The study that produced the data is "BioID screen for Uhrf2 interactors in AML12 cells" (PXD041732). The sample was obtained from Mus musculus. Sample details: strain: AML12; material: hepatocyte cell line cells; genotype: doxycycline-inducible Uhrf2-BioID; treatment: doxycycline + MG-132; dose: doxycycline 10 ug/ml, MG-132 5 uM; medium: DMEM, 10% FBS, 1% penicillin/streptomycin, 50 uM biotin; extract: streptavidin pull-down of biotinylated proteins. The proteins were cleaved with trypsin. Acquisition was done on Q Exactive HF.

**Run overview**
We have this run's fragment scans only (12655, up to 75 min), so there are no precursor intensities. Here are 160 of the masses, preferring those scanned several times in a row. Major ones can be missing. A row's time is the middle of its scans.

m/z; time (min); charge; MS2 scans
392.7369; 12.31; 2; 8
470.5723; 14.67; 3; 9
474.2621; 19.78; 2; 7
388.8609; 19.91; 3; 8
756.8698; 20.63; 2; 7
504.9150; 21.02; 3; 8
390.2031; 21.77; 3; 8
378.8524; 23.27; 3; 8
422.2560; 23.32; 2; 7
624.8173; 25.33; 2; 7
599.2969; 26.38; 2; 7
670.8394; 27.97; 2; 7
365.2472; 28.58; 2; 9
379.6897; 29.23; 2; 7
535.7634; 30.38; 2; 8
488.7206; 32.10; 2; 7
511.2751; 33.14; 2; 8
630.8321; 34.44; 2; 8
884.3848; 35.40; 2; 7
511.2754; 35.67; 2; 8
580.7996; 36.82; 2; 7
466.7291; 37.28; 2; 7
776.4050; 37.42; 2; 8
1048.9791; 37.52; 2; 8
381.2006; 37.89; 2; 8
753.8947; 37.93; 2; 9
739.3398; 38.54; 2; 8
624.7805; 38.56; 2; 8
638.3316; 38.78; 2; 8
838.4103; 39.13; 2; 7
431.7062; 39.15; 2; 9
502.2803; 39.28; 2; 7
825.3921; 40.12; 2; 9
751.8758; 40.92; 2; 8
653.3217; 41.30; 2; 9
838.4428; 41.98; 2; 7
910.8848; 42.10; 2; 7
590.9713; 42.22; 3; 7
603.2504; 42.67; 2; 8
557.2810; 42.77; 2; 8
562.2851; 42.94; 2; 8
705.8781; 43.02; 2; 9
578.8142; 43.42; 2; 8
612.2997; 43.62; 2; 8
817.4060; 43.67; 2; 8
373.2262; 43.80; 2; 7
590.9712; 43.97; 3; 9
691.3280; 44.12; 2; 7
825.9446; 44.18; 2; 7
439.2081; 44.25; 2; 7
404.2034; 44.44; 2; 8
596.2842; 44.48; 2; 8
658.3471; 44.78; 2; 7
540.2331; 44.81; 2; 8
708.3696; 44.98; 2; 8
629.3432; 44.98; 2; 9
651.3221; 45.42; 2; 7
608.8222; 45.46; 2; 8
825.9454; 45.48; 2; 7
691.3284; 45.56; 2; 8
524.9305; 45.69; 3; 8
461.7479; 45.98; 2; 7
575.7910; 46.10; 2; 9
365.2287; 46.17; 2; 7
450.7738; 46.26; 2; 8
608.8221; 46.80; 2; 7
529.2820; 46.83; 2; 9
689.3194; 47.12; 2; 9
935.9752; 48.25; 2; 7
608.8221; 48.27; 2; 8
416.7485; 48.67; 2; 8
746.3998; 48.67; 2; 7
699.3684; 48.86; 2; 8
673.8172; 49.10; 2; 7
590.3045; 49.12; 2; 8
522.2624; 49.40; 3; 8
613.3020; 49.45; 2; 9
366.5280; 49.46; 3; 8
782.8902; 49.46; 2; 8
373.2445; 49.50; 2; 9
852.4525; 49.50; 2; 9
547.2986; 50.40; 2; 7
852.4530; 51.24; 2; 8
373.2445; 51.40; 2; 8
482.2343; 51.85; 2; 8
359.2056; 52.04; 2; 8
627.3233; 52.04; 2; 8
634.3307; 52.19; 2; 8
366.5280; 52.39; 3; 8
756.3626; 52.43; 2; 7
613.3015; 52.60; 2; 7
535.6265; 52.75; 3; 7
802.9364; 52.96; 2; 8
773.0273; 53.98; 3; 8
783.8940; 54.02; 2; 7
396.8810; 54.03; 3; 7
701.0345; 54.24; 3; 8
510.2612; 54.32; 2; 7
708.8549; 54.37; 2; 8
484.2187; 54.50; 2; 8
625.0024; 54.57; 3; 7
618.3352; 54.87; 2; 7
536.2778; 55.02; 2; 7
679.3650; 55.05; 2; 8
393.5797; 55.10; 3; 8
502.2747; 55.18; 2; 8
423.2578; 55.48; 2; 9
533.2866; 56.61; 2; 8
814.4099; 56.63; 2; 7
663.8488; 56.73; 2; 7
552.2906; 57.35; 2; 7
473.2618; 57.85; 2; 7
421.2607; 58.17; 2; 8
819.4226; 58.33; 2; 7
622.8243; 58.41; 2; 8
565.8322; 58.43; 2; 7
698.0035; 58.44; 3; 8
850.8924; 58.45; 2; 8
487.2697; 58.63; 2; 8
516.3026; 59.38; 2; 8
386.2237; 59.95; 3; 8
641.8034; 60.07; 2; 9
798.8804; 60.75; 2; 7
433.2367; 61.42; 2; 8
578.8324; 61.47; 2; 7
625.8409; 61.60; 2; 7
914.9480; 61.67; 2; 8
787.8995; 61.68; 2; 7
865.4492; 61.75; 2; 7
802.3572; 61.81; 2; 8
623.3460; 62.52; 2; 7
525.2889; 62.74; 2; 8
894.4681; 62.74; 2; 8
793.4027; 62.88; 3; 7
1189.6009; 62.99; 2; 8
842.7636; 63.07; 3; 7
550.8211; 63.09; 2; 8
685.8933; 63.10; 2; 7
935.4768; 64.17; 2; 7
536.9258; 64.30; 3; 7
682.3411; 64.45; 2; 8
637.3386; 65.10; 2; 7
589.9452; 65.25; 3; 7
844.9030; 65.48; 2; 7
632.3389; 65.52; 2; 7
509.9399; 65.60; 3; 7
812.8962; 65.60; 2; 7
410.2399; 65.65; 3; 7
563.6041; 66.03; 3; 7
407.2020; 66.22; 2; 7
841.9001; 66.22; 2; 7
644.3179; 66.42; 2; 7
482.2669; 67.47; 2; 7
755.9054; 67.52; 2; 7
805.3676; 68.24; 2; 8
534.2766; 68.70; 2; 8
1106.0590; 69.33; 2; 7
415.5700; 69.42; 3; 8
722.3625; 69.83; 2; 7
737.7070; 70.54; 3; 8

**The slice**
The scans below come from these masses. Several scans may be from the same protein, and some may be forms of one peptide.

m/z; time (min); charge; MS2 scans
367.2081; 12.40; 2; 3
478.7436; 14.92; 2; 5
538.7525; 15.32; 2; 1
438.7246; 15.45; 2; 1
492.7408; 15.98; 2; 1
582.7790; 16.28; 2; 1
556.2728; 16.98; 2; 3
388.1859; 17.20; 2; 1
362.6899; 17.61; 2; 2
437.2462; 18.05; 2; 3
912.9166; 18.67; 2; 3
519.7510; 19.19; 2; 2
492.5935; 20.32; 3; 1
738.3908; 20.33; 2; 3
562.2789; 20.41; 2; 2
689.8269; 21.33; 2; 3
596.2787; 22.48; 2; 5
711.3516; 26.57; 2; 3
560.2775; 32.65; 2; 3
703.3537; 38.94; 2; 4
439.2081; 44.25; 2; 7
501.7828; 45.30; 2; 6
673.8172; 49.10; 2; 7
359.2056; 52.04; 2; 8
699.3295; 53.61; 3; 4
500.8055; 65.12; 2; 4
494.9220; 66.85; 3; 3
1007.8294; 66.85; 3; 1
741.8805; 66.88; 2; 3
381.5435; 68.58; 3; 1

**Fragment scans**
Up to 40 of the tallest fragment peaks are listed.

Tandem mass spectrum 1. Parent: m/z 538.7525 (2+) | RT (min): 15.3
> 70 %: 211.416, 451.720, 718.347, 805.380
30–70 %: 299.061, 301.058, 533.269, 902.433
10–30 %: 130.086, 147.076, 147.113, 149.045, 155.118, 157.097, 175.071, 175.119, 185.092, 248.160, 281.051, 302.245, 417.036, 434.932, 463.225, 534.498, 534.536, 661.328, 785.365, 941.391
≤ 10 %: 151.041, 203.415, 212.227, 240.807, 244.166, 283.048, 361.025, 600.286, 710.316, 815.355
What each peak is: {"y1 +R": 175.12, "y5": 533.27, "y6 +Q": 661.33, "y7 +G": 718.35, "y8 +S": 805.38, "y9 +P": 902.43, "y9^2": 451.72, "b2 +SS": 175.07, "a2": 147.08, "internal SP-28": 157.10, "internal SP": 185.09}
Likeliest peptide: SSPSGQGATER
Probability: 0.99
From: Zinc finger protein 507 (Znf507, Q6ZPY5)

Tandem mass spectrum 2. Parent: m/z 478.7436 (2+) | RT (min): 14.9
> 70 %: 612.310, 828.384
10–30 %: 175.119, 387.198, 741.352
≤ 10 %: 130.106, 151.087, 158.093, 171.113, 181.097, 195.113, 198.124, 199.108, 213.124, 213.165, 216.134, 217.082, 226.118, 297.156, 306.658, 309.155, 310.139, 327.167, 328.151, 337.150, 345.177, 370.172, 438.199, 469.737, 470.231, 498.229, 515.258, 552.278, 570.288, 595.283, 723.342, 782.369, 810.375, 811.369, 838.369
What each peak is: {"y1 +R": 175.12, "y3 +PD": 387.20, "y4 +Q": 515.26, "y5 +P": 612.31, "y5^2": 306.66, "y6 +E": 741.35, "y7 +S": 828.38, "b2 +KS": 216.13, "b3 +E": 345.18, "b5 +PQ": 570.29, "b7 +PD": 782.37, "y1-17": 158.09, "y3-17": 370.17, "y4-17": 498.23, "y5-17": 595.28, "y6-18": 723.34, "y7-18": 810.38, "b2-18": 198.12, "b2-17": 199.11, "b3-18": 327.17, "b3-17": 328.15, "b5-18": 552.28, "precursor-18^2": 469.74, "precursor-17^2": 470.23, "internal SE": 217.08, "internal PQ": 226.12, "internal PQPD": 438.20}
Likeliest peptide: KSEPQPDR
Probability: 0.99
From: Proliferation marker protein Ki-67 (Mki67, E9PVX6)

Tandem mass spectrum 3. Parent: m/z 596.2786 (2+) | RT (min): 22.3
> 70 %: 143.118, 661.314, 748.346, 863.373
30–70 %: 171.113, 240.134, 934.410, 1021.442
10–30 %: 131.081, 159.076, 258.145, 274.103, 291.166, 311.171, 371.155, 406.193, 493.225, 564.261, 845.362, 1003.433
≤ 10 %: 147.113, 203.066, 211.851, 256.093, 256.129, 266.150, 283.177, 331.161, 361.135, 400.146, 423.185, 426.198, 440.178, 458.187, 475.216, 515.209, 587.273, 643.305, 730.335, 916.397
What each peak is: {"y1 +K": 147.11, "y3 +GS": 291.17, "y4 +D": 406.19, "y5 +S": 493.23, "y6 +A": 564.26, "y7 +P": 661.31, "y7^2": 331.16, "y8 +S": 748.35, "y9 +D": 863.37, "y10 +A": 934.41, "y11 +S": 1021.44, "b2 +GL": 171.11, "b3 +S": 258.15, "y5-18": 475.22, "y7-18": 643.31, "y8-18": 730.34, "y9-18": 845.36, "y9-18^2": 423.19, "y10-18": 916.40, "y11-18": 1003.43, "b3-18": 240.13, "b4-18": 311.17, "b5-18": 426.20, "a2": 143.12, "precursor-18^2": 587.27, "internal SA-28": 131.08, "internal SA": 159.08, "internal DS": 203.07, "internal SAD-18": 256.09, "internal SPA": 256.13, "internal SAD": 274.10, "internal SADS": 361.14, "internal ADSP": 371.16, "internal PASDGS": 515.21}
Likeliest peptide: GLSADSPASDGSK
Probability: 0.99
From: Proliferation marker protein Ki-67 (Mki67, E9PVX6)

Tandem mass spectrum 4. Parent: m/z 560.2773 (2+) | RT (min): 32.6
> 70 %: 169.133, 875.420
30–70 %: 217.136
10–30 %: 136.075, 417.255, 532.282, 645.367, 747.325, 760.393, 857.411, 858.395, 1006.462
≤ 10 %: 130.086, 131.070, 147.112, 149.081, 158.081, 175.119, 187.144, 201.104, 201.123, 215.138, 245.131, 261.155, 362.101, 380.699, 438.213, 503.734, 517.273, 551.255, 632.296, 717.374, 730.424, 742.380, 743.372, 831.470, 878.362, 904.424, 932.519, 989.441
What each peak is: {"y1 +K": 147.11, "y2 +N": 261.16, "y3 +R": 417.26, "y4 +D": 532.28, "y5 +L": 645.37, "y6 +D": 760.39, "y6^2": 380.70, "y7 +D": 875.42, "y7^2": 438.21, "y8 +M": 1006.46, "y8^2": 503.73, "b2 +LM": 245.13, "y1-17": 130.09, "y6-18": 742.38, "y6-17": 743.37, "y7-18": 857.41, "y7-17": 858.40, "y8-17": 989.44, "a2": 217.14, "internal MDD": 362.10}
Likeliest peptide: LMDDLDRNK
Probability: 0.99
From: Protein S100-A6 (S100a6, P14069)

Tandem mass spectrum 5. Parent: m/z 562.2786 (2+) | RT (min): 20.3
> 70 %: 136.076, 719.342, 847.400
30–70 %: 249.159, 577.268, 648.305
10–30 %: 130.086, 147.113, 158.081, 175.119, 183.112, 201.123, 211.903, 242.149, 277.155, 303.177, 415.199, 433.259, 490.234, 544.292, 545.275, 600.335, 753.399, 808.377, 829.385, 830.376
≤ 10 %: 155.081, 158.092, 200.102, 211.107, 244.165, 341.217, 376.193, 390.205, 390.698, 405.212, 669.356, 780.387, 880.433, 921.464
What each peak is: {"y1 +R": 175.12, "y3 +NS": 376.19, "y4 +N": 490.23, "y5 +S": 577.27, "y6 +A": 648.31, "y7 +A": 719.34, "y8 +Q": 847.40, "b2 +YL": 277.16, "b3 +Q": 405.21, "y1-17": 158.09, "y8-18": 829.39, "y8-17": 830.38, "y8-18^2": 415.20, "a2": 249.16, "internal QA": 200.10, "internal LQ": 242.15, "Imm-Y": 136.08}
Likeliest peptide: YLQAASNNSR
Probability: 0.99
From: Zinc finger protein 148 (Znf148, Q61624)

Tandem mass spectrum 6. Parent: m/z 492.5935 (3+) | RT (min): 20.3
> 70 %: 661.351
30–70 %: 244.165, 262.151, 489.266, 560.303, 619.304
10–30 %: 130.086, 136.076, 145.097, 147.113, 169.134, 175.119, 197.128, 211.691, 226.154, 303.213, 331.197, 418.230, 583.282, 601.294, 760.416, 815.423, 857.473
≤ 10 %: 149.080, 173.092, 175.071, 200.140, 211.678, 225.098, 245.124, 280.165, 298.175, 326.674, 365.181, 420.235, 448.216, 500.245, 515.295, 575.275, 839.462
What each peak is: {"y1 +K": 147.11, "y2 +P": 244.17, "y3 +S": 331.20, "y4 +S": 418.23, "y5 +A": 489.27, "y6 +A": 560.30, "y7 +T": 661.35, "y8 +V": 760.42, "y9 +P": 857.47, "b2 +AK": 200.14, "b7": 619.30, "b9 +PV": 815.42, "y1-17": 130.09, "y2-18": 226.15, "y9-18": 839.46, "y9-18^2": 420.24, "b6-18": 500.25, "b7-18": 601.29, "internal TA-28": 145.10, "internal PV-28": 169.13, "internal TA": 173.09, "internal SS": 175.07, "internal PV": 197.13, "internal TPV-18": 280.17, "internal TPV": 298.18}
Likeliest peptide: AKSSGSTPVTAASSPK
Probability: 0.99
From: Proliferation marker protein Ki-67 (Mki67, E9PVX6)

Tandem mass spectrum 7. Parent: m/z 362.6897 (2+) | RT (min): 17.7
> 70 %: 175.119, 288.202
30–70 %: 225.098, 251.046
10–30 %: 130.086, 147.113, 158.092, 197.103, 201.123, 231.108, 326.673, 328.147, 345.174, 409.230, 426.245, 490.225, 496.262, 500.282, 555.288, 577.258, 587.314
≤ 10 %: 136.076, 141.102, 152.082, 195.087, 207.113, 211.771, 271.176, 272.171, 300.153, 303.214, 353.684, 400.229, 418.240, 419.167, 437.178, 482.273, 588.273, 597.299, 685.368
What each peak is: nothing assigned
Likeliest peptide: none found

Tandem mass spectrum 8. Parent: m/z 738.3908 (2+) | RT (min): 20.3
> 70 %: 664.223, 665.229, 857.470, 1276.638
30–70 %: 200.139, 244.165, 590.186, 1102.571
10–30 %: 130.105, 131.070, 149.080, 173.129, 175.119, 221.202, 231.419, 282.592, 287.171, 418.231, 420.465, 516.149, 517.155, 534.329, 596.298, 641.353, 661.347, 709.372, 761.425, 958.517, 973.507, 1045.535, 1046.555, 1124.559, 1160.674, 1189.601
Same neutral mass as scan 6, at another charge and at about the same time. Shared peaks include that scan's b2, y2, y4, y7 and y9.
What each peak is: {"y2 +PK": 244.17, "y4 +SS": 418.23, "y7 +TAA": 661.35, "y9 +PV": 857.47, "y10 +T": 958.52, "y12 +GS": 1102.57, "y13 +S": 1189.60, "y14 +S": 1276.64, "b2 +AK": 200.14, "b3 +S": 287.17}
Likeliest peptide: AKSSGSTPVTAASSPK
Probability: 0.99
From: Proliferation marker protein Ki-67 (Mki67, E9PVX6)

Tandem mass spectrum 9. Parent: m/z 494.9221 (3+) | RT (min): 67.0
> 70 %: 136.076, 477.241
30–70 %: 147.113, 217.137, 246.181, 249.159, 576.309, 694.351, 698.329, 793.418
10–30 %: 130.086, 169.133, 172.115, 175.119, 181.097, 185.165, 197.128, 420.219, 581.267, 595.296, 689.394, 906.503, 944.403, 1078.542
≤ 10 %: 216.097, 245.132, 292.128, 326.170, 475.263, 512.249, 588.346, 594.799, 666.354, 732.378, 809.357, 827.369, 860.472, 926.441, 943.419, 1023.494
What each peak is: {"y1 +K": 147.11, "y2 +V": 246.18, "y6": 732.38, "y7 +K": 860.47, "y9 +SM": 1078.54, "y1-17": 130.09, "y10-18^2": 594.80, "y10-17^2": 595.30, "a2": 249.16, "Imm-Y": 136.08}
Likeliest peptide: LYQSMKEELDVK
Probability: 0.90
From: Proliferation marker protein Ki-67 (Mki67, E9PVX6)
Likely interfering peptide: SQIHDIVLVGGSTR, charge 3, m/z 494.61; its peaks: y1 175.12, b2 216.10, y4 420.22, y5 477.24, y6 576.31, b5 581.27, y7 689.39, b6 694.35, b7 793.42, b8 906.50

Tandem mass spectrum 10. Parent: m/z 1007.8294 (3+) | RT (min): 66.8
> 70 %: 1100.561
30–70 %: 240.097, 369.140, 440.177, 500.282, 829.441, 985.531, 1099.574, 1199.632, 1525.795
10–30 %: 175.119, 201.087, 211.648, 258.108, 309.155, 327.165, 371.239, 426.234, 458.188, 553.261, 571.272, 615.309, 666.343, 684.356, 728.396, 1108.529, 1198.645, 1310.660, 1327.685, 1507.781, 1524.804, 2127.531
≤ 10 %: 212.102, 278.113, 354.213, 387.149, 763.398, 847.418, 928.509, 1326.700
What each peak is: {"y1 +R": 175.12, "y3 +PV": 371.24, "y4 +E": 500.28, "y5 +D": 615.31, "y6 +I": 728.40, "y7 +T": 829.44, "y8 +V": 928.51, "y9 +G": 985.53, "y10 +N": 1099.57, "y11 +V": 1198.65, "y12 +Q": 1326.70, "y14 +PT": 1524.80, "b2 +EQ": 258.11, "b3 +E": 387.15, "b4 +A": 458.19, "b5 +I": 571.27, "b6 +L": 684.36, "b7 +Y": 847.42, "b9 +NF": 1108.53, "y3-17": 354.21, "y14-17": 1507.78, "b2-18": 240.10, "b3-18": 369.14, "b4-18": 440.18, "b5-18": 553.26, "b6-18": 666.34, "internal EA": 201.09, "internal NP": 212.10, "internal YN": 278.11, "internal PTQ-18": 309.16, "internal PTQ": 327.17, "internal PTQV": 426.23, "y14 M+1": 1525.80}
Likeliest peptide: EQEAILYNFSSTNPTQVNGVTIDEPVR
Probability: 0.99
From: Proliferation marker protein Ki-67 (Mki67, E9PVX6)

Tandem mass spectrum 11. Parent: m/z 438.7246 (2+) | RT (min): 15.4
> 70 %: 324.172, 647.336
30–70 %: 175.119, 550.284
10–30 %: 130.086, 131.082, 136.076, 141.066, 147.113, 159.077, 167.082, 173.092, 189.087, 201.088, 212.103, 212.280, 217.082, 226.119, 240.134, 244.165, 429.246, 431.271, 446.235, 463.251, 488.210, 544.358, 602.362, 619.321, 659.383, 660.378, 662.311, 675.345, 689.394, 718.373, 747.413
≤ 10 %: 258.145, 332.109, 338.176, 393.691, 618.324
What each peak is: {"y1 +K": 147.11, "y4 +TNT": 463.25, "y5 +S": 550.28, "y6 +P": 647.34, "y6^2": 324.17, "y7 +A": 718.37, "b2 +AS": 159.08, "y1-17": 130.09, "b2-18": 141.07, "b3-18": 212.10, "a2": 131.08, "internal ST": 189.09}
Likeliest peptide: ASAPSTNTK
Probability: 0.99
From: Nucleolar MIF4G domain-containing protein 1 (Nom1, Q3UFM5)

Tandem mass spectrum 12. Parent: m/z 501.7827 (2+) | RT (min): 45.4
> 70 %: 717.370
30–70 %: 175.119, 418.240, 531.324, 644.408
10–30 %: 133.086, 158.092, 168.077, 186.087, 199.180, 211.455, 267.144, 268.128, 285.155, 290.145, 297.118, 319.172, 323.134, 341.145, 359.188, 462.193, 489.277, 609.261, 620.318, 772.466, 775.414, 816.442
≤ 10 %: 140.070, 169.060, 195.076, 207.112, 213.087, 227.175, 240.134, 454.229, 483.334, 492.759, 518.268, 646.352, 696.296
What each peak is: {"y1 +R": 175.12, "y3 +SG": 319.17, "y4 +V": 418.24, "y5 +L": 531.32, "y6 +L": 644.41, "y7 +Q": 772.47, "y1-17": 158.09, "b2-18": 213.09, "b3-18": 341.15, "b4-18": 454.23}
Likeliest peptide: ETQLLVSGR
Probability: 0.99
From: Proliferation marker protein Ki-67 (Mki67, E9PVX6)

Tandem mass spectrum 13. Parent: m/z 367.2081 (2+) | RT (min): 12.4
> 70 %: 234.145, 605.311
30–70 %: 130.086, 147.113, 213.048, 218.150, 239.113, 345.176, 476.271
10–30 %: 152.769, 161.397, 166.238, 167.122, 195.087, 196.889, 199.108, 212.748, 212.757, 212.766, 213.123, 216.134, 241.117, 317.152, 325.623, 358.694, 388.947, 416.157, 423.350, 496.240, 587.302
What each peak is: nothing assigned
Likeliest peptide: no peptide assigned

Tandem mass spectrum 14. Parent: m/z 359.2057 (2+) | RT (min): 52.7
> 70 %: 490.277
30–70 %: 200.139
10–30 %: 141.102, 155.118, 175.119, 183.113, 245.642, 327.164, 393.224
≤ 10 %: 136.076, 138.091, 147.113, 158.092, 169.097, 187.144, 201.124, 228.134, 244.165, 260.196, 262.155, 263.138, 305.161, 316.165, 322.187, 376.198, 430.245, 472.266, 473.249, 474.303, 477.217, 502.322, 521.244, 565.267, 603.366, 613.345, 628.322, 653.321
What each peak is: nothing assigned
Likeliest peptide: no reliable match

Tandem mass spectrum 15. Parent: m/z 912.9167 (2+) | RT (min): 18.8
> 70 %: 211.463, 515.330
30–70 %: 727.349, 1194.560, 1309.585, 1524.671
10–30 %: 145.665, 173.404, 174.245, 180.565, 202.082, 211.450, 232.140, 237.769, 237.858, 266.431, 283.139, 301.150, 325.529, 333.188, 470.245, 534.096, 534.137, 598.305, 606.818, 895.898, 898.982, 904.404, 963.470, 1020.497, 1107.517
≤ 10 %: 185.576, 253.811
What each peak is: {"y2 +GR": 232.14, "y3 +T": 333.19, "y4 +H": 470.25, "y5 +Q": 598.31, "y6 +E": 727.35, "y8 +HV": 963.47, "y9 +G": 1020.50, "y10 +S": 1107.52, "y11 +S": 1194.56, "y12 +D": 1309.59, "y14 +SQ": 1524.67, "b2 +NS": 202.08, "b3 +V": 301.15, "b3-18": 283.14, "precursor-17^2": 904.40}
Likeliest peptide: NSVSQDSSGHVEQHTGR
Probability: 0.99
From: Proliferation marker protein Ki-67 (Mki67, E9PVX6)

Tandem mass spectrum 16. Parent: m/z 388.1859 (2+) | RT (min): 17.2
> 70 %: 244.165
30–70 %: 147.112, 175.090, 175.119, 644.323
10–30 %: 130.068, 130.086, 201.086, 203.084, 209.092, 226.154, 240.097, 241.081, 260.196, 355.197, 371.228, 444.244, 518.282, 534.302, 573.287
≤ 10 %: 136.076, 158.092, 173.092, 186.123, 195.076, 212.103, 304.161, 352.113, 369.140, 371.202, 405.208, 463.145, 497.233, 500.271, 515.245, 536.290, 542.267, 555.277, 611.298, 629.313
What each peak is: {"y1 +K": 147.11, "y2 +P": 244.17, "y4 +AE": 444.24, "y5 +E": 573.29, "y6 +A": 644.32, "b2 +MA": 203.08, "y1-17": 130.09, "y2-18": 226.15, "y3-18": 355.20, "y5-18": 555.28, "a2": 175.09, "internal AE-28": 173.09, "internal AE": 201.09}
Likeliest peptide: MAEAEPK
Probability: 0.98
From: Histone-lysine N-methyltransferase NSD2 (Nsd2, Q8BVE8)

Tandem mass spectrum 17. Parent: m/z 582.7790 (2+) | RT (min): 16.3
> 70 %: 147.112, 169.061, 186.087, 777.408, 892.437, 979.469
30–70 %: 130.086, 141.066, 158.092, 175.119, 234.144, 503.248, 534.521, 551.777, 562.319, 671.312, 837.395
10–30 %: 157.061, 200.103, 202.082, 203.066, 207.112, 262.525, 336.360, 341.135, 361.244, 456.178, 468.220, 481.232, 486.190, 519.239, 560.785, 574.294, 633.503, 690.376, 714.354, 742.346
What each peak is: {"y1 +K": 147.11, "y3 +TI": 361.24, "y5 +SN": 562.32, "y6 +Q": 690.38, "y7 +S": 777.41, "y8 +D": 892.44, "y9 +S": 979.47, "b2 +AN": 186.09, "y1-17": 130.09, "y9-18^2": 481.23, "b2-17": 169.06, "a2": 158.09, "internal NS": 202.08, "internal SD": 203.07}
Likeliest peptide: ANSDSQSNTIK
Probability: 0.99
From: Zinc finger protein 719 (Zfp719, Q8BIV1)

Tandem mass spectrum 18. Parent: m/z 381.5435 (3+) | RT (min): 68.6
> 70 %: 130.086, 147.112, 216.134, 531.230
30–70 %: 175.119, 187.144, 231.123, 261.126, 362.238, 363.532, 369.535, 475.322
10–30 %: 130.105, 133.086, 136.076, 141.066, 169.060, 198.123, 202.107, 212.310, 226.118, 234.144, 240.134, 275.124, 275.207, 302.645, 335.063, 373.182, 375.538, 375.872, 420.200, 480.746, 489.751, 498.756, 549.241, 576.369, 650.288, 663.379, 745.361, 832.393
What each peak is: {"y1 +K": 147.11, "y2 +K": 275.21, "y3 +S": 362.24, "y4 +L": 475.32, "y5 +T": 576.37, "b9^2": 498.76, "y1-17": 130.09, "b2-18": 169.06, "b5-18": 549.24, "b5-18^2": 275.12, "b6-18": 650.29, "b9-18^2": 489.75, "precursor-18^3": 375.54, "precursor-18^3 M+1": 375.87}
Likeliest peptide: EGDKHTLSKK
Probability: 0.99
From: Protein S100-A6 (S100a6, P14069)

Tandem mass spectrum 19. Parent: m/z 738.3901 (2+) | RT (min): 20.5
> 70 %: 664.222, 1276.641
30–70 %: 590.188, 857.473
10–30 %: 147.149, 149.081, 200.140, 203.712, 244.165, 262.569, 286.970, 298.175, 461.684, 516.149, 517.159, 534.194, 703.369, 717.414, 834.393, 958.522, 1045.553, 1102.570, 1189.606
The same precursor as scan 8 and at about the same time. Shared peaks include that scan's b2, y2, y9, y10, y12, y13 and y14.
What each peak is: {"y2 +PK": 244.17, "y9": 857.47, "y10 +T": 958.52, "y11 +S": 1045.55, "y12 +G": 1102.57, "y13 +S": 1189.61, "y14 +S": 1276.64, "b2 +AK": 200.14, "internal TPV": 298.18}
Likeliest peptide: AKSSGSTPVTAASSPK
Probability: 0.90
From: Proliferation marker protein Ki-67 (Mki67, E9PVX6)

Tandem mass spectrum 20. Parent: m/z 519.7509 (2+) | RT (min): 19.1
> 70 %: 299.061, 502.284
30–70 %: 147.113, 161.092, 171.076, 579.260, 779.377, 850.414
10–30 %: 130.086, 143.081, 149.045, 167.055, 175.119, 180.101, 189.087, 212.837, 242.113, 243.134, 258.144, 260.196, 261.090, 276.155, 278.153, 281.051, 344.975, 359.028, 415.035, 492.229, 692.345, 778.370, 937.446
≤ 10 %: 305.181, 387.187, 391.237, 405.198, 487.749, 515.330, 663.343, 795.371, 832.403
What each peak is: {"y1 +K": 147.11, "y2 +E": 276.16, "y3 +E": 405.20, "y4 +S": 492.23, "y5 +S": 579.26, "y6 +L": 692.35, "y7 +S": 779.38, "y8 +A": 850.41, "y9 +S": 937.45, "b2 +TS": 189.09, "y1-17": 130.09, "y2-18": 258.14, "y3-18": 387.19, "y8-18": 832.40, "b2-18": 171.08, "b3-18": 242.11, "a2": 161.09}
Likeliest peptide: TSASLSSEEK
Probability: 0.99
From: Histone-lysine N-methyltransferase NSD2 (Nsd2, Q8BVE8)

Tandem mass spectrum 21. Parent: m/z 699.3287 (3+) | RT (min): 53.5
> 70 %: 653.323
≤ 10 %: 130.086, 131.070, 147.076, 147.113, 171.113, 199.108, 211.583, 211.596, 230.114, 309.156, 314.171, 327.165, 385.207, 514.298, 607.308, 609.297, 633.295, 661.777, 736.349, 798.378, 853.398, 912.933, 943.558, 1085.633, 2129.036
What each peak is: {"y1 +K": 147.11, "y5": 607.31, "y6 +E": 736.35, "y14^2": 798.38, "y16^2 +TQ": 912.93, "y1-17": 130.09, "y15-18^2": 853.40, "a2": 147.08}
Likeliest peptide: SSPTQSLSNSNEKESPFEK
Probability: 0.90
From: Proliferation marker protein Ki-67 (Mki67, E9PVX6)

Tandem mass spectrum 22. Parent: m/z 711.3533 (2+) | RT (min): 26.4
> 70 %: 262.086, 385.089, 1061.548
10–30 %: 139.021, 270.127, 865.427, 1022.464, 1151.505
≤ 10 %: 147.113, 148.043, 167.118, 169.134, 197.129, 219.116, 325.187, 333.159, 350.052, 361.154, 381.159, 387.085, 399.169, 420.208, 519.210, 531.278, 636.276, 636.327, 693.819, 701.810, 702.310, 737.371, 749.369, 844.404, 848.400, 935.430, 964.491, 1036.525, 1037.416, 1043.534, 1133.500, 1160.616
What each peak is: {"y1 +K": 147.11, "y6": 636.33, "y7 +T": 737.37, "y8 +Q": 865.43, "y9 +V": 964.49, "y10 +P": 1061.55, "y10^2": 531.28, "y11 +V": 1160.62, "b3 +GGM[Oxidation]": 262.09, "b4 +V": 361.15, "y8-17": 848.40, "y10-18": 1043.53, "a4": 333.16, "internal VP-28": 169.13, "internal VP": 197.13, "internal PVQ": 325.19}
Likeliest peptide: GGM[Oxidation]VPVQTSTETAK
Probability: 0.99
From: Proliferation marker protein Ki-67 (Mki67, E9PVX6)

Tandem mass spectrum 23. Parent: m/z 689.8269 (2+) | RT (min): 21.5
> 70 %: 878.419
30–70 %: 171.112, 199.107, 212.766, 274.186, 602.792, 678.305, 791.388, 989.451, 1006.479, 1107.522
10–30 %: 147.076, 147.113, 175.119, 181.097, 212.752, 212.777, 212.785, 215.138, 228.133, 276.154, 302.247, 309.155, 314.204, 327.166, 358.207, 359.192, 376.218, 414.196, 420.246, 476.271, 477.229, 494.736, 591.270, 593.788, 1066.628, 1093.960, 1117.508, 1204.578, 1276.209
What each peak is: {"y1 +K": 147.11, "y2 +E": 276.15, "y4 +SN": 477.23, "y5 +N": 591.27, "y6 +S": 678.31, "y7 +L": 791.39, "y8 +S": 878.42, "y9 +Q": 1006.48, "y10 +T": 1107.52, "y11 +P": 1204.58, "y11^2": 602.79, "b10": 989.45, "y9-18^2": 494.74, "y11-18^2": 593.79, "a2": 147.08, "internal PT-28": 171.11, "internal PT-18": 181.10, "internal PT": 199.11, "internal PTQ-18": 309.16, "internal PTQ": 327.17, "internal SPTQ": 414.20}
Likeliest peptide: SSPTQSLSNSNEK
Probability: 0.99
From: Proliferation marker protein Ki-67 (Mki67, E9PVX6)

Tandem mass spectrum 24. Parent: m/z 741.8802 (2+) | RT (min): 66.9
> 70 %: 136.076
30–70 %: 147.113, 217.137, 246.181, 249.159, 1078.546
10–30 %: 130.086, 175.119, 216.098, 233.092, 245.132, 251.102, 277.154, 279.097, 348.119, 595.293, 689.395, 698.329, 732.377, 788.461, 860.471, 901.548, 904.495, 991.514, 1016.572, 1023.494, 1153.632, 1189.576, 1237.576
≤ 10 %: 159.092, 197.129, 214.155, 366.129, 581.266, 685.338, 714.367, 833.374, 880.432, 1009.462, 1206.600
The same neutral mass as scan 9, at another charge and at about the same time. The peaks in common include scan 9's y1, y2, y6, y7 and y9.
What each peak is: {"y1 +K": 147.11, "y2 +V": 246.18, "y6": 732.38, "y7 +K": 860.47, "y8 +M": 991.51, "y9 +S": 1078.55, "y10 +Q": 1206.60, "y11^2 +Y": 685.34, "b2 +LY": 277.15, "b7": 880.43, "b8 +E": 1009.46, "b10 +LD": 1237.58, "y1-17": 130.09, "y6-18": 714.37, "y10-17": 1189.58, "y10-17^2": 595.29, "a2": 249.16, "Imm-Y": 136.08}
Likeliest peptide: LYQSMKEELDVK
Probability: 0.99
From: Proliferation marker protein Ki-67 (Mki67, E9PVX6)
Likely interfering peptide: SQIHDIVLVGGSTR, charge 2, m/z 741.41; its peaks: y1 175.12, b2 216.10, b5 581.27, y7 689.40, y8 788.46, y9 901.55, y10 1016.57, y11 1153.63

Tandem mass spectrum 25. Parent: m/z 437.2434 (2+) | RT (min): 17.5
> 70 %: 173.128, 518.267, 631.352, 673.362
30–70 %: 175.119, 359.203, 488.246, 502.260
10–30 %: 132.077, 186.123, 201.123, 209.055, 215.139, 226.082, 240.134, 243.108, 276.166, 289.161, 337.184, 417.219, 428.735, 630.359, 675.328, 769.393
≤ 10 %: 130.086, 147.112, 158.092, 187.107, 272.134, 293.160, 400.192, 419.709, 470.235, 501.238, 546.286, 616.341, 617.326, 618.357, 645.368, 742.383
What each peak is: {"y1 +R": 175.12, "y3 +PS": 359.20, "y4 +E": 488.25, "y5 +K": 616.34, "y6 +G": 673.36, "y6^2": 337.18, "b2 +SL": 201.12, "y1-17": 158.09, "y4-18": 470.24, "b3-18": 240.13, "a2": 173.13, "internal GK": 186.12}
Likeliest peptide: SLGKEPSR
Probability: 0.99
From: Proliferation marker protein Ki-67 (Mki67, E9PVX6)

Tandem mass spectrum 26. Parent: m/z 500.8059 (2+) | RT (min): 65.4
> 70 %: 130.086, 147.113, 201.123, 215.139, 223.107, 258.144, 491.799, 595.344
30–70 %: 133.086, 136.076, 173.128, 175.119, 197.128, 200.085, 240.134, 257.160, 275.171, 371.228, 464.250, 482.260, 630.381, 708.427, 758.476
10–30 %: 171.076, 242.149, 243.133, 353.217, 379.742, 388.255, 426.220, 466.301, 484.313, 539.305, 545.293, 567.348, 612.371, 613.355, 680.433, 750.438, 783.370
What each peak is: {"y1 +K": 147.11, "y2 +Q": 275.17, "y3 +I": 388.26, "y5 +EL": 630.38, "y6 +K": 758.48, "y6^2": 379.74, "b2 +EL": 243.13, "b3 +K": 371.23, "b5 +EL": 613.36, "y1-17": 130.09, "y2-18": 257.16, "y2-17": 258.14, "y4-17": 484.31, "y5-18": 612.37, "b3-18": 353.22, "b4-18": 482.26, "b5-18": 595.34, "b6-18": 708.43, "a2": 215.14, "precursor-18^2": 491.80, "internal IQ": 242.15}
Likeliest peptide: ELKELIQK
Probability: 0.98
From: Protein S100-A6 (S100a6, P14069) (or a close relative)

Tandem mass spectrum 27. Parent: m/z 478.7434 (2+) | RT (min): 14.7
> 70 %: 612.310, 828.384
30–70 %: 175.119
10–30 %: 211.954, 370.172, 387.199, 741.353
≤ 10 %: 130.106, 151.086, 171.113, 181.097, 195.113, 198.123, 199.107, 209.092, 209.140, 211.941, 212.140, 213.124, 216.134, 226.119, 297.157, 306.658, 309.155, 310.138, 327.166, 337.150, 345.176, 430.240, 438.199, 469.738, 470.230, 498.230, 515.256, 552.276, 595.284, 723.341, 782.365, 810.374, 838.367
Same precursor as scan 2 and at about the same time. Shared peaks include that scan's b7, y1, y3, y4, y5, y5^2, y6 and y7.
What each peak is: {"y1 +R": 175.12, "y3 +PD": 387.20, "y4 +Q": 515.26, "y5 +P": 612.31, "y5^2": 306.66, "y6 +E": 741.35, "y7 +S": 828.38, "b2 +KS": 216.13, "b3 +E": 345.18, "b7": 782.37, "y3-17": 370.17, "y4-17": 498.23, "y5-17": 595.28, "y6-18": 723.34, "y7-18": 810.37, "b2-18": 198.12, "b2-17": 199.11, "b3-18": 327.17, "b5-18": 552.28, "precursor-18^2": 469.74, "precursor-17^2": 470.23, "internal PQ": 226.12, "internal PQPD": 438.20}
Likeliest peptide: KSEPQPDR
Probability: 0.99
From: Proliferation marker protein Ki-67 (Mki67, E9PVX6)

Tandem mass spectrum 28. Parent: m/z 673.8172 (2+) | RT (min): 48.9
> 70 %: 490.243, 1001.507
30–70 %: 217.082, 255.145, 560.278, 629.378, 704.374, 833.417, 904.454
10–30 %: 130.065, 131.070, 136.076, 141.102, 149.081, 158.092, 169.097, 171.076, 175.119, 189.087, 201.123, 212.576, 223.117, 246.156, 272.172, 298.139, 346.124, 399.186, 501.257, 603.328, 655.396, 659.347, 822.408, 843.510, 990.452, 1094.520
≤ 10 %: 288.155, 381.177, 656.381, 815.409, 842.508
What each peak is: {"y1 +R": 175.12, "y4 +PSM": 490.24, "y5 +L": 603.33, "y6 +T": 704.37, "y7 +E": 833.42, "y8 +A": 904.45, "y9 +P": 1001.51, "y9^2": 501.26, "b2 +TD": 217.08, "b3 +E": 346.12, "y1-17": 158.09, "y7-18": 815.41, "a2": 189.09, "internal PA-28": 141.10, "internal PA": 169.10, "internal EPA": 298.14, "internal PAET": 399.19}
Likeliest peptide: TDEPAETLPSMR
Probability: 0.99
From: E3 ubiquitin-protein ligase RAD18 (Rad18, Q9QXK2)

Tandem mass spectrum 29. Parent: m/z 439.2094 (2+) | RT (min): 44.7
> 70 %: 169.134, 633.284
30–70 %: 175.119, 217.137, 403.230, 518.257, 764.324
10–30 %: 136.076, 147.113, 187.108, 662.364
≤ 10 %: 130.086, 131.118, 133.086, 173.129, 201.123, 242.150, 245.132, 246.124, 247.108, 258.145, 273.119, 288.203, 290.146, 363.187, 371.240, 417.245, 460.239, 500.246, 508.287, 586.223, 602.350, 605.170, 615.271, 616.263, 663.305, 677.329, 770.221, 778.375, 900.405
Compared with scan 4, the neutral mass is about 242.14 Da lighter. Recurring here: scan 4's b2. Shifted by that mass: that scan's y3 to 175.12 (y1 here), y4 to 290.15 (y2 here), y5 to 403.23 (y3 here), y6 to 518.26 (y4 here), y7 to 633.28 (y5 here).
What each peak is: {"y1 +R": 175.12, "y2 +D": 290.15, "y3 +L": 403.23, "y4 +D": 518.26, "y5 +D": 633.28, "y6 +M": 764.32, "b2 +LM": 245.13, "y2-17": 273.12, "y4-18": 500.25, "y5-18": 615.27, "y5-17": 616.26, "a2": 217.14}
Likeliest peptide: LMDDLDR
Probability: 0.99
From: Protein S100-A6 (S100a6, P14069)

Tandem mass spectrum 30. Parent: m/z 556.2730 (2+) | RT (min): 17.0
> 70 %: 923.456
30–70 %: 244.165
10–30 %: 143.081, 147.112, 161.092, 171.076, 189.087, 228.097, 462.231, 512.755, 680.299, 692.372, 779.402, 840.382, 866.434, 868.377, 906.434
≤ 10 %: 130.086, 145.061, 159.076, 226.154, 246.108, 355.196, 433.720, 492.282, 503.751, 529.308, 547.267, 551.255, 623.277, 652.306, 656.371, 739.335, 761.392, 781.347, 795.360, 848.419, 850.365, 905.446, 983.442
What each peak is: {"y1 +K": 147.11, "y2 +P": 244.17, "y4 +RE": 529.31, "y5 +Y": 692.37, "y6 +S": 779.40, "y7 +S": 866.43, "y7^2": 433.72, "y8 +G": 923.46, "y8^2": 462.23, "y9^2 +T": 512.76, "b2 +ST": 189.09, "b3 +G": 246.11, "b7": 739.34, "b8 +E": 868.38, "y1-17": 130.09, "y2-18": 226.15, "y3-18": 355.20, "y6-18": 761.39, "y7-18": 848.42, "y8-18": 905.45, "y8-17": 906.43, "y9-18^2": 503.75, "b2-18": 171.08, "b3-18": 228.10, "b8-18": 850.37, "a2": 161.09, "a8": 840.38, "precursor-18^2": 547.27, "internal GS": 145.06, "internal TG": 159.08}
Likeliest peptide: STGSSYREPK
Probability: 0.99
From: Proliferation marker protein Ki-67 (Mki67, E9PVX6)

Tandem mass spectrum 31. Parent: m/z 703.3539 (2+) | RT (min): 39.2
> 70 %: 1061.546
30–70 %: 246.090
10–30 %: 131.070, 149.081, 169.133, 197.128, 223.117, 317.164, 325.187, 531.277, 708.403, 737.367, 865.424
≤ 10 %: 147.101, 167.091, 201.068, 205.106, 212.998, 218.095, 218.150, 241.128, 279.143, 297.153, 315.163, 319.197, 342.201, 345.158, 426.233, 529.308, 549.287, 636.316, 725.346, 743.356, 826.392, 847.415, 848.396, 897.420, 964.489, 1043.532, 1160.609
Relative to scan 22, the neutral mass is about 16.00 Da lighter. Shared peaks include that scan's y6, y7, y8, y9, y10, y10^2 and y11. Moved by the same mass: scan 22's b3 to 246.09, b4 to 345.16.
What each peak is: {"y2 +AK": 218.15, "y3 +T": 319.20, "y5 +TE": 549.29, "y6 +S": 636.32, "y7 +T": 737.37, "y8 +Q": 865.42, "y9 +V": 964.49, "y10 +P": 1061.55, "y10^2": 531.28, "y11 +V": 1160.61, "b3 +GGM": 246.09, "b4 +V": 345.16, "y8-18": 847.42, "y8-17": 848.40, "y10-18": 1043.53, "a3": 218.10, "a4": 317.16, "internal VP-28": 169.13, "internal VP": 197.13, "internal PVQ": 325.19, "internal PVQT": 426.23}
Likeliest peptide: GGMVPVQTSTETAK
Probability: 0.99
From: Proliferation marker protein Ki-67 (Mki67, E9PVX6)

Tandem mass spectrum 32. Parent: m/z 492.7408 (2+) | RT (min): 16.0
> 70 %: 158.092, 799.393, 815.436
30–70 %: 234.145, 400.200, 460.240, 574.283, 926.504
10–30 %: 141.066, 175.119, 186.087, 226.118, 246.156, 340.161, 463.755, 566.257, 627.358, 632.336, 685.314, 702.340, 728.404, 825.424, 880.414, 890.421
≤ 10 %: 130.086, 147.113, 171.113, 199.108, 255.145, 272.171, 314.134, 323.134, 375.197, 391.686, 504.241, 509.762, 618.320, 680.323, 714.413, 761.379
What each peak is: {"y1 +K": 147.11, "y2 +S": 234.15, "y4 +PE": 460.24, "y5 +N": 574.28, "y6 +Q": 702.34, "y7 +P": 799.39, "y7^2": 400.20, "b2 +NA": 186.09, "y1-17": 130.09, "y6-17": 685.31, "y7-17^2": 391.69, "a2": 158.09, "a3": 255.15, "internal PQ": 226.12, "internal PES": 314.13, "internal PQN": 340.16, "internal PQNPE": 566.26}
Likeliest peptide: NAPQNPESK
Probability: 0.99
From: GON-4-like protein (Gon4l, Q9DB00)

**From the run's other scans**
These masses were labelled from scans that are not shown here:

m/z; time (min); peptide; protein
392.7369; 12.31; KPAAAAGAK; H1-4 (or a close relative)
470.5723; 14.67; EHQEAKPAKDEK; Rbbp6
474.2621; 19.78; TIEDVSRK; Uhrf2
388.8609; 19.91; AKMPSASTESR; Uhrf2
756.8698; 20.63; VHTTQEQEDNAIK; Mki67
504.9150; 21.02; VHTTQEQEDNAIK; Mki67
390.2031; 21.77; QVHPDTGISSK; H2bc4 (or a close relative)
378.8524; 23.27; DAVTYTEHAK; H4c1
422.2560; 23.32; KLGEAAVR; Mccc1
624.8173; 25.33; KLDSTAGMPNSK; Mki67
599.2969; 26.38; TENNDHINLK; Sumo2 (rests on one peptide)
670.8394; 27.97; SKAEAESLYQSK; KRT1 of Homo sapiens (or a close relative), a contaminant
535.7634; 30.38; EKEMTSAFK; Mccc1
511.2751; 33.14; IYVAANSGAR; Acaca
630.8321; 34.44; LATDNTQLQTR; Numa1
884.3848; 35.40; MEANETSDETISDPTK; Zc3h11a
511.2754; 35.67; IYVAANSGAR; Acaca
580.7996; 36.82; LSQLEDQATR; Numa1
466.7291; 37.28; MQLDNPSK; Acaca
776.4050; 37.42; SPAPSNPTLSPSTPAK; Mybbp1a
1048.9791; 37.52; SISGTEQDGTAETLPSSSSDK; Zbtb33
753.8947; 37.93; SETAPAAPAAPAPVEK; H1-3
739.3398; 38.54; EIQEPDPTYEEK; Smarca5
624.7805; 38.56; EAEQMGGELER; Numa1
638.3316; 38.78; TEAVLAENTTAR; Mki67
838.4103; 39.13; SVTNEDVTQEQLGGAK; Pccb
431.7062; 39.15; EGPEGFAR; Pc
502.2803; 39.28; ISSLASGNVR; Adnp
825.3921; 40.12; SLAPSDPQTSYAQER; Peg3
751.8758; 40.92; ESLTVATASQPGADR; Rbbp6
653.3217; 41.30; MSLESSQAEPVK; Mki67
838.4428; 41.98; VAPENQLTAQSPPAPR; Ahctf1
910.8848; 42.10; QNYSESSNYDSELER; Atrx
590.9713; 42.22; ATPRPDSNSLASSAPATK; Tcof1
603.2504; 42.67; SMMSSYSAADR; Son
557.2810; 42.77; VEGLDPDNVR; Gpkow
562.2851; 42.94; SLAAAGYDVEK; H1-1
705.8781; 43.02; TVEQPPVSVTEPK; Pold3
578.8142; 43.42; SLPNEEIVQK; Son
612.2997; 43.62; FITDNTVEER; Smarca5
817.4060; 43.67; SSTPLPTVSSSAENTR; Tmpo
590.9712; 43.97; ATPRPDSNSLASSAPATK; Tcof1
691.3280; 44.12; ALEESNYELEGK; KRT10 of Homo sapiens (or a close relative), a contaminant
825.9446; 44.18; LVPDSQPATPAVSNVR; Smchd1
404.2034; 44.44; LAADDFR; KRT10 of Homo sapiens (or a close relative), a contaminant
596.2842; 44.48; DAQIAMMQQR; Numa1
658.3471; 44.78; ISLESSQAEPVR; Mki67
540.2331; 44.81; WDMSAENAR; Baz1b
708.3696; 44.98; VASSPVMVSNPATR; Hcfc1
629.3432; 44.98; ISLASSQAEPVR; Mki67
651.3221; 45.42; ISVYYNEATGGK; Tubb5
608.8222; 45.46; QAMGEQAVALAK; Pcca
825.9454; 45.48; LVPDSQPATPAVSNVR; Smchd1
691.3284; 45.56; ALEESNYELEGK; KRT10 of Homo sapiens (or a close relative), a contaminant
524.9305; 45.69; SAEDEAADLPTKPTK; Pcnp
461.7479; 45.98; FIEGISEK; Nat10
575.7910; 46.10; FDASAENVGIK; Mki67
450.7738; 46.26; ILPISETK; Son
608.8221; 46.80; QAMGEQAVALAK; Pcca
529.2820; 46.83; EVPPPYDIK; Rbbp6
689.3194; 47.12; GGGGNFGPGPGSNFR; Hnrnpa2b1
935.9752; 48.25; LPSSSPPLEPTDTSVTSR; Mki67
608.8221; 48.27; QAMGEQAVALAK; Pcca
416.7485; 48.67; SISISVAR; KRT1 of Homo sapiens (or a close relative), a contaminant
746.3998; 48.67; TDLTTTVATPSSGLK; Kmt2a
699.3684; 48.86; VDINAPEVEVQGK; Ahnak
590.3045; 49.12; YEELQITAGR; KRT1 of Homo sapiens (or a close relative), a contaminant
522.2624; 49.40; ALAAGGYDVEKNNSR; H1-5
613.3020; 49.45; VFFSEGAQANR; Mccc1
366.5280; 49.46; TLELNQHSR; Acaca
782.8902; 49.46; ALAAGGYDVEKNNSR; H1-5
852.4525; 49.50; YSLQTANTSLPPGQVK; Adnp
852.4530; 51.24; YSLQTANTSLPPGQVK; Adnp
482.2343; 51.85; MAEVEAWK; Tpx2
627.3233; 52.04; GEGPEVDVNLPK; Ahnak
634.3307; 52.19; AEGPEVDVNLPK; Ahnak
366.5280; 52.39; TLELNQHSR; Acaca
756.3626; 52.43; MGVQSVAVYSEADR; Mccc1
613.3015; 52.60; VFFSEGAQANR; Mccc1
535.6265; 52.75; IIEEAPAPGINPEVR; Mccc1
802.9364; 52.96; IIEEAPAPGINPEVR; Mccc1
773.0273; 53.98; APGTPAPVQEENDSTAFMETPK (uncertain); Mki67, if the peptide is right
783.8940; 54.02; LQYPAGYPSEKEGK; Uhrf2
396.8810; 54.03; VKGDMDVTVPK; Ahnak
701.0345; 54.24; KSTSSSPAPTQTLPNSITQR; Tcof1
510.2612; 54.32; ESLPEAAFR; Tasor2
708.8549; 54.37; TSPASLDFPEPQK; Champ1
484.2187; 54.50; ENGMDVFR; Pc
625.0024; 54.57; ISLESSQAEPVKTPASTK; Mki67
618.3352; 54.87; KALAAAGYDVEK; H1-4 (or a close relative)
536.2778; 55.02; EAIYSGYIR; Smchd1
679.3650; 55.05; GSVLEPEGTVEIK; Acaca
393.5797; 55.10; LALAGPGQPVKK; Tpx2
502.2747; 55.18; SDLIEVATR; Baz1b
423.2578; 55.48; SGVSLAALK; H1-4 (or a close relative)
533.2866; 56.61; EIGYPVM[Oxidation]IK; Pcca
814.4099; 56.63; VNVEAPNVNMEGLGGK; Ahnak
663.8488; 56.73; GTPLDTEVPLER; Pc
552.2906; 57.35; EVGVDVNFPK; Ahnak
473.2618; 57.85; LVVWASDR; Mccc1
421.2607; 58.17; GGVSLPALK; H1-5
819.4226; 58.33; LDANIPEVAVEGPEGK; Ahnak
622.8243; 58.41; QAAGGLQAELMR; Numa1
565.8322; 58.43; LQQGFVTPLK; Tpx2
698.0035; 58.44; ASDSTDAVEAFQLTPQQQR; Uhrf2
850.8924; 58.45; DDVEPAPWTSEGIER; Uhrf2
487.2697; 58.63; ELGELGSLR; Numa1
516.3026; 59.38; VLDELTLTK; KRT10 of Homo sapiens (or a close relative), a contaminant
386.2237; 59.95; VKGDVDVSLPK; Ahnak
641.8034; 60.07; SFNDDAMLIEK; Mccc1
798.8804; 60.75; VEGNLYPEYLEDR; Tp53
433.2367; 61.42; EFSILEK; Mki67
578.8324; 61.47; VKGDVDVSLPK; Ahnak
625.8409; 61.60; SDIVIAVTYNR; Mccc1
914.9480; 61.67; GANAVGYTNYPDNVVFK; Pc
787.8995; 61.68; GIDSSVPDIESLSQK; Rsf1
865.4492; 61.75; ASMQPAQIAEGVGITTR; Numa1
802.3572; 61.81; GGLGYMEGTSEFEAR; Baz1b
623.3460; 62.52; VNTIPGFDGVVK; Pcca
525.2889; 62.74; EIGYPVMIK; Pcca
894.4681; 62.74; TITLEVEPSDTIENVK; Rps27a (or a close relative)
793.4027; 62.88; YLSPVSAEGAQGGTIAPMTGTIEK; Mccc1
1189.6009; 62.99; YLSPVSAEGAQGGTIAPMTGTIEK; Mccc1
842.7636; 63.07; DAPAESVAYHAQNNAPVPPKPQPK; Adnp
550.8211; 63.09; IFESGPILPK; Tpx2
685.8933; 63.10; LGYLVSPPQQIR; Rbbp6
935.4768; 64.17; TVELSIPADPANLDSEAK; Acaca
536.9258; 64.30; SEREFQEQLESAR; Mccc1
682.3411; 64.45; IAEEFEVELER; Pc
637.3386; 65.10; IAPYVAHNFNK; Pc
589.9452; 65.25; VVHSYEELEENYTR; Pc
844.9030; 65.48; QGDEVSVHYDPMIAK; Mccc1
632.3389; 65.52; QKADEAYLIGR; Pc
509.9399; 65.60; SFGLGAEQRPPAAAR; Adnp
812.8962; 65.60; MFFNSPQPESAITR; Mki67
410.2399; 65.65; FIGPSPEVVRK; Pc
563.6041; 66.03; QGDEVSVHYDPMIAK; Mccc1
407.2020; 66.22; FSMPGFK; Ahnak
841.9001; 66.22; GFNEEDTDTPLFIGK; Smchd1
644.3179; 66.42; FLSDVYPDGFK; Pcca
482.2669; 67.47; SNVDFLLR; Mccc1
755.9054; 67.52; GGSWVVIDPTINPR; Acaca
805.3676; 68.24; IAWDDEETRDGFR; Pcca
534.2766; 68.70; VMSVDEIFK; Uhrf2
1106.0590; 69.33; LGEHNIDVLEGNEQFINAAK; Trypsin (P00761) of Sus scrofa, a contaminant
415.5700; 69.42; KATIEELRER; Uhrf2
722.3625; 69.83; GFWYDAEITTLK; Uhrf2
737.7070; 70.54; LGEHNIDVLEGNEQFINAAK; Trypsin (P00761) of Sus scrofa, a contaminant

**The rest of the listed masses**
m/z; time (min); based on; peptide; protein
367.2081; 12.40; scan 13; unlabelled; -
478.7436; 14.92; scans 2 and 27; KSEPQPDR; Mki67
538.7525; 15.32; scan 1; SSPSGQGATER; Znf507
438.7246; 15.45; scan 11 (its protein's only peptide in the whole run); ASAPSTNTK; Nom1 (rests on one peptide)
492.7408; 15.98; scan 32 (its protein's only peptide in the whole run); NAPQNPESK; Gon4l (rests on one peptide)
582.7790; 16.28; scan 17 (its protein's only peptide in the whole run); ANSDSQSNTIK; Zfp719 (rests on one peptide)
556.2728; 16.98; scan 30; STGSSYREPK; Mki67
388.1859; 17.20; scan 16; MAEAEPK; Nsd2
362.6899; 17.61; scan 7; unlabelled; -
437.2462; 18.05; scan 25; SLGKEPSR; Mki67
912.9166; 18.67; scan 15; NSVSQDSSGHVEQHTGR; Mki67
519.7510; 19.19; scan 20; TSASLSSEEK; Nsd2
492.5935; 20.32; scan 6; AKSSGSTPVTAASSPK; Mki67
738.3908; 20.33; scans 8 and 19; AKSSGSTPVTAASSPK; Mki67
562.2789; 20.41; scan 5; YLQAASNNSR; Znf148
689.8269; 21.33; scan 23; SSPTQSLSNSNEK; Mki67
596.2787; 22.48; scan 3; GLSADSPASDGSK; Mki67
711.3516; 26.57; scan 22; GGM[Oxidation]VPVQTSTETAK; Mki67
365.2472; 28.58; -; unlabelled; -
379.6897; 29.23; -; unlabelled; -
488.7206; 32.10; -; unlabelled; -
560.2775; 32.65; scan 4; LMDDLDRNK; S100a6
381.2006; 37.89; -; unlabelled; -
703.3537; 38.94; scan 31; GGMVPVQTSTETAK; Mki67
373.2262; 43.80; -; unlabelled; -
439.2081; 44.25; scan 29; LMDDLDR; S100a6
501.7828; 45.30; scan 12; ETQLLVSGR; Mki67
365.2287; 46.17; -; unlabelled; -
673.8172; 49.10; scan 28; TDEPAETLPSMR; Rad18
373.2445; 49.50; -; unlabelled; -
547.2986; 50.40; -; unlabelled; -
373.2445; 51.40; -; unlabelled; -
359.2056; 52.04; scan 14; unlabelled; -
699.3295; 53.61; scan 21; SSPTQSLSNSNEKESPFEK; Mki67
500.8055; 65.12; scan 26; ELKELIQK; S100a6 (or a close relative)
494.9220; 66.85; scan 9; LYQSMKEELDVK; Mki67
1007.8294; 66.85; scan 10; EQEAILYNFSSTNPTQVNGVTIDEPVR; Mki67
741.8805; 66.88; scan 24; LYQSMKEELDVK; Mki67
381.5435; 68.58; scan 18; EGDKHTLSKK; S100a6

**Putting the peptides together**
- Scans 2, 3, 6, 8, 9, 10, 12, 15, 19, 21, 22, 23, 24, 25, 27, 30 and 31: 12 peptides of Proliferation marker protein Ki-67 (Mki67, E9PVX6). These scans cover residues 55-81, 115-122, 157-186, 202-242, 249-256, 263-271, 274-289 and 300-313 of its 3177 residues.
- Scans 4, 18, 26 and 29: 4 peptides of Protein S100-A6 (S100a6, P14069). These scans cover residues 23-40 and 56-64 of its 89 residues. 1 of the peptides could also come from a close relative.
- Scans 16 and 20: 2 peptides of Histone-lysine N-methyltransferase NSD2 (Nsd2, Q8BVE8). These scans cover residues 426-432 and 1208-1217 of its 1365 residues.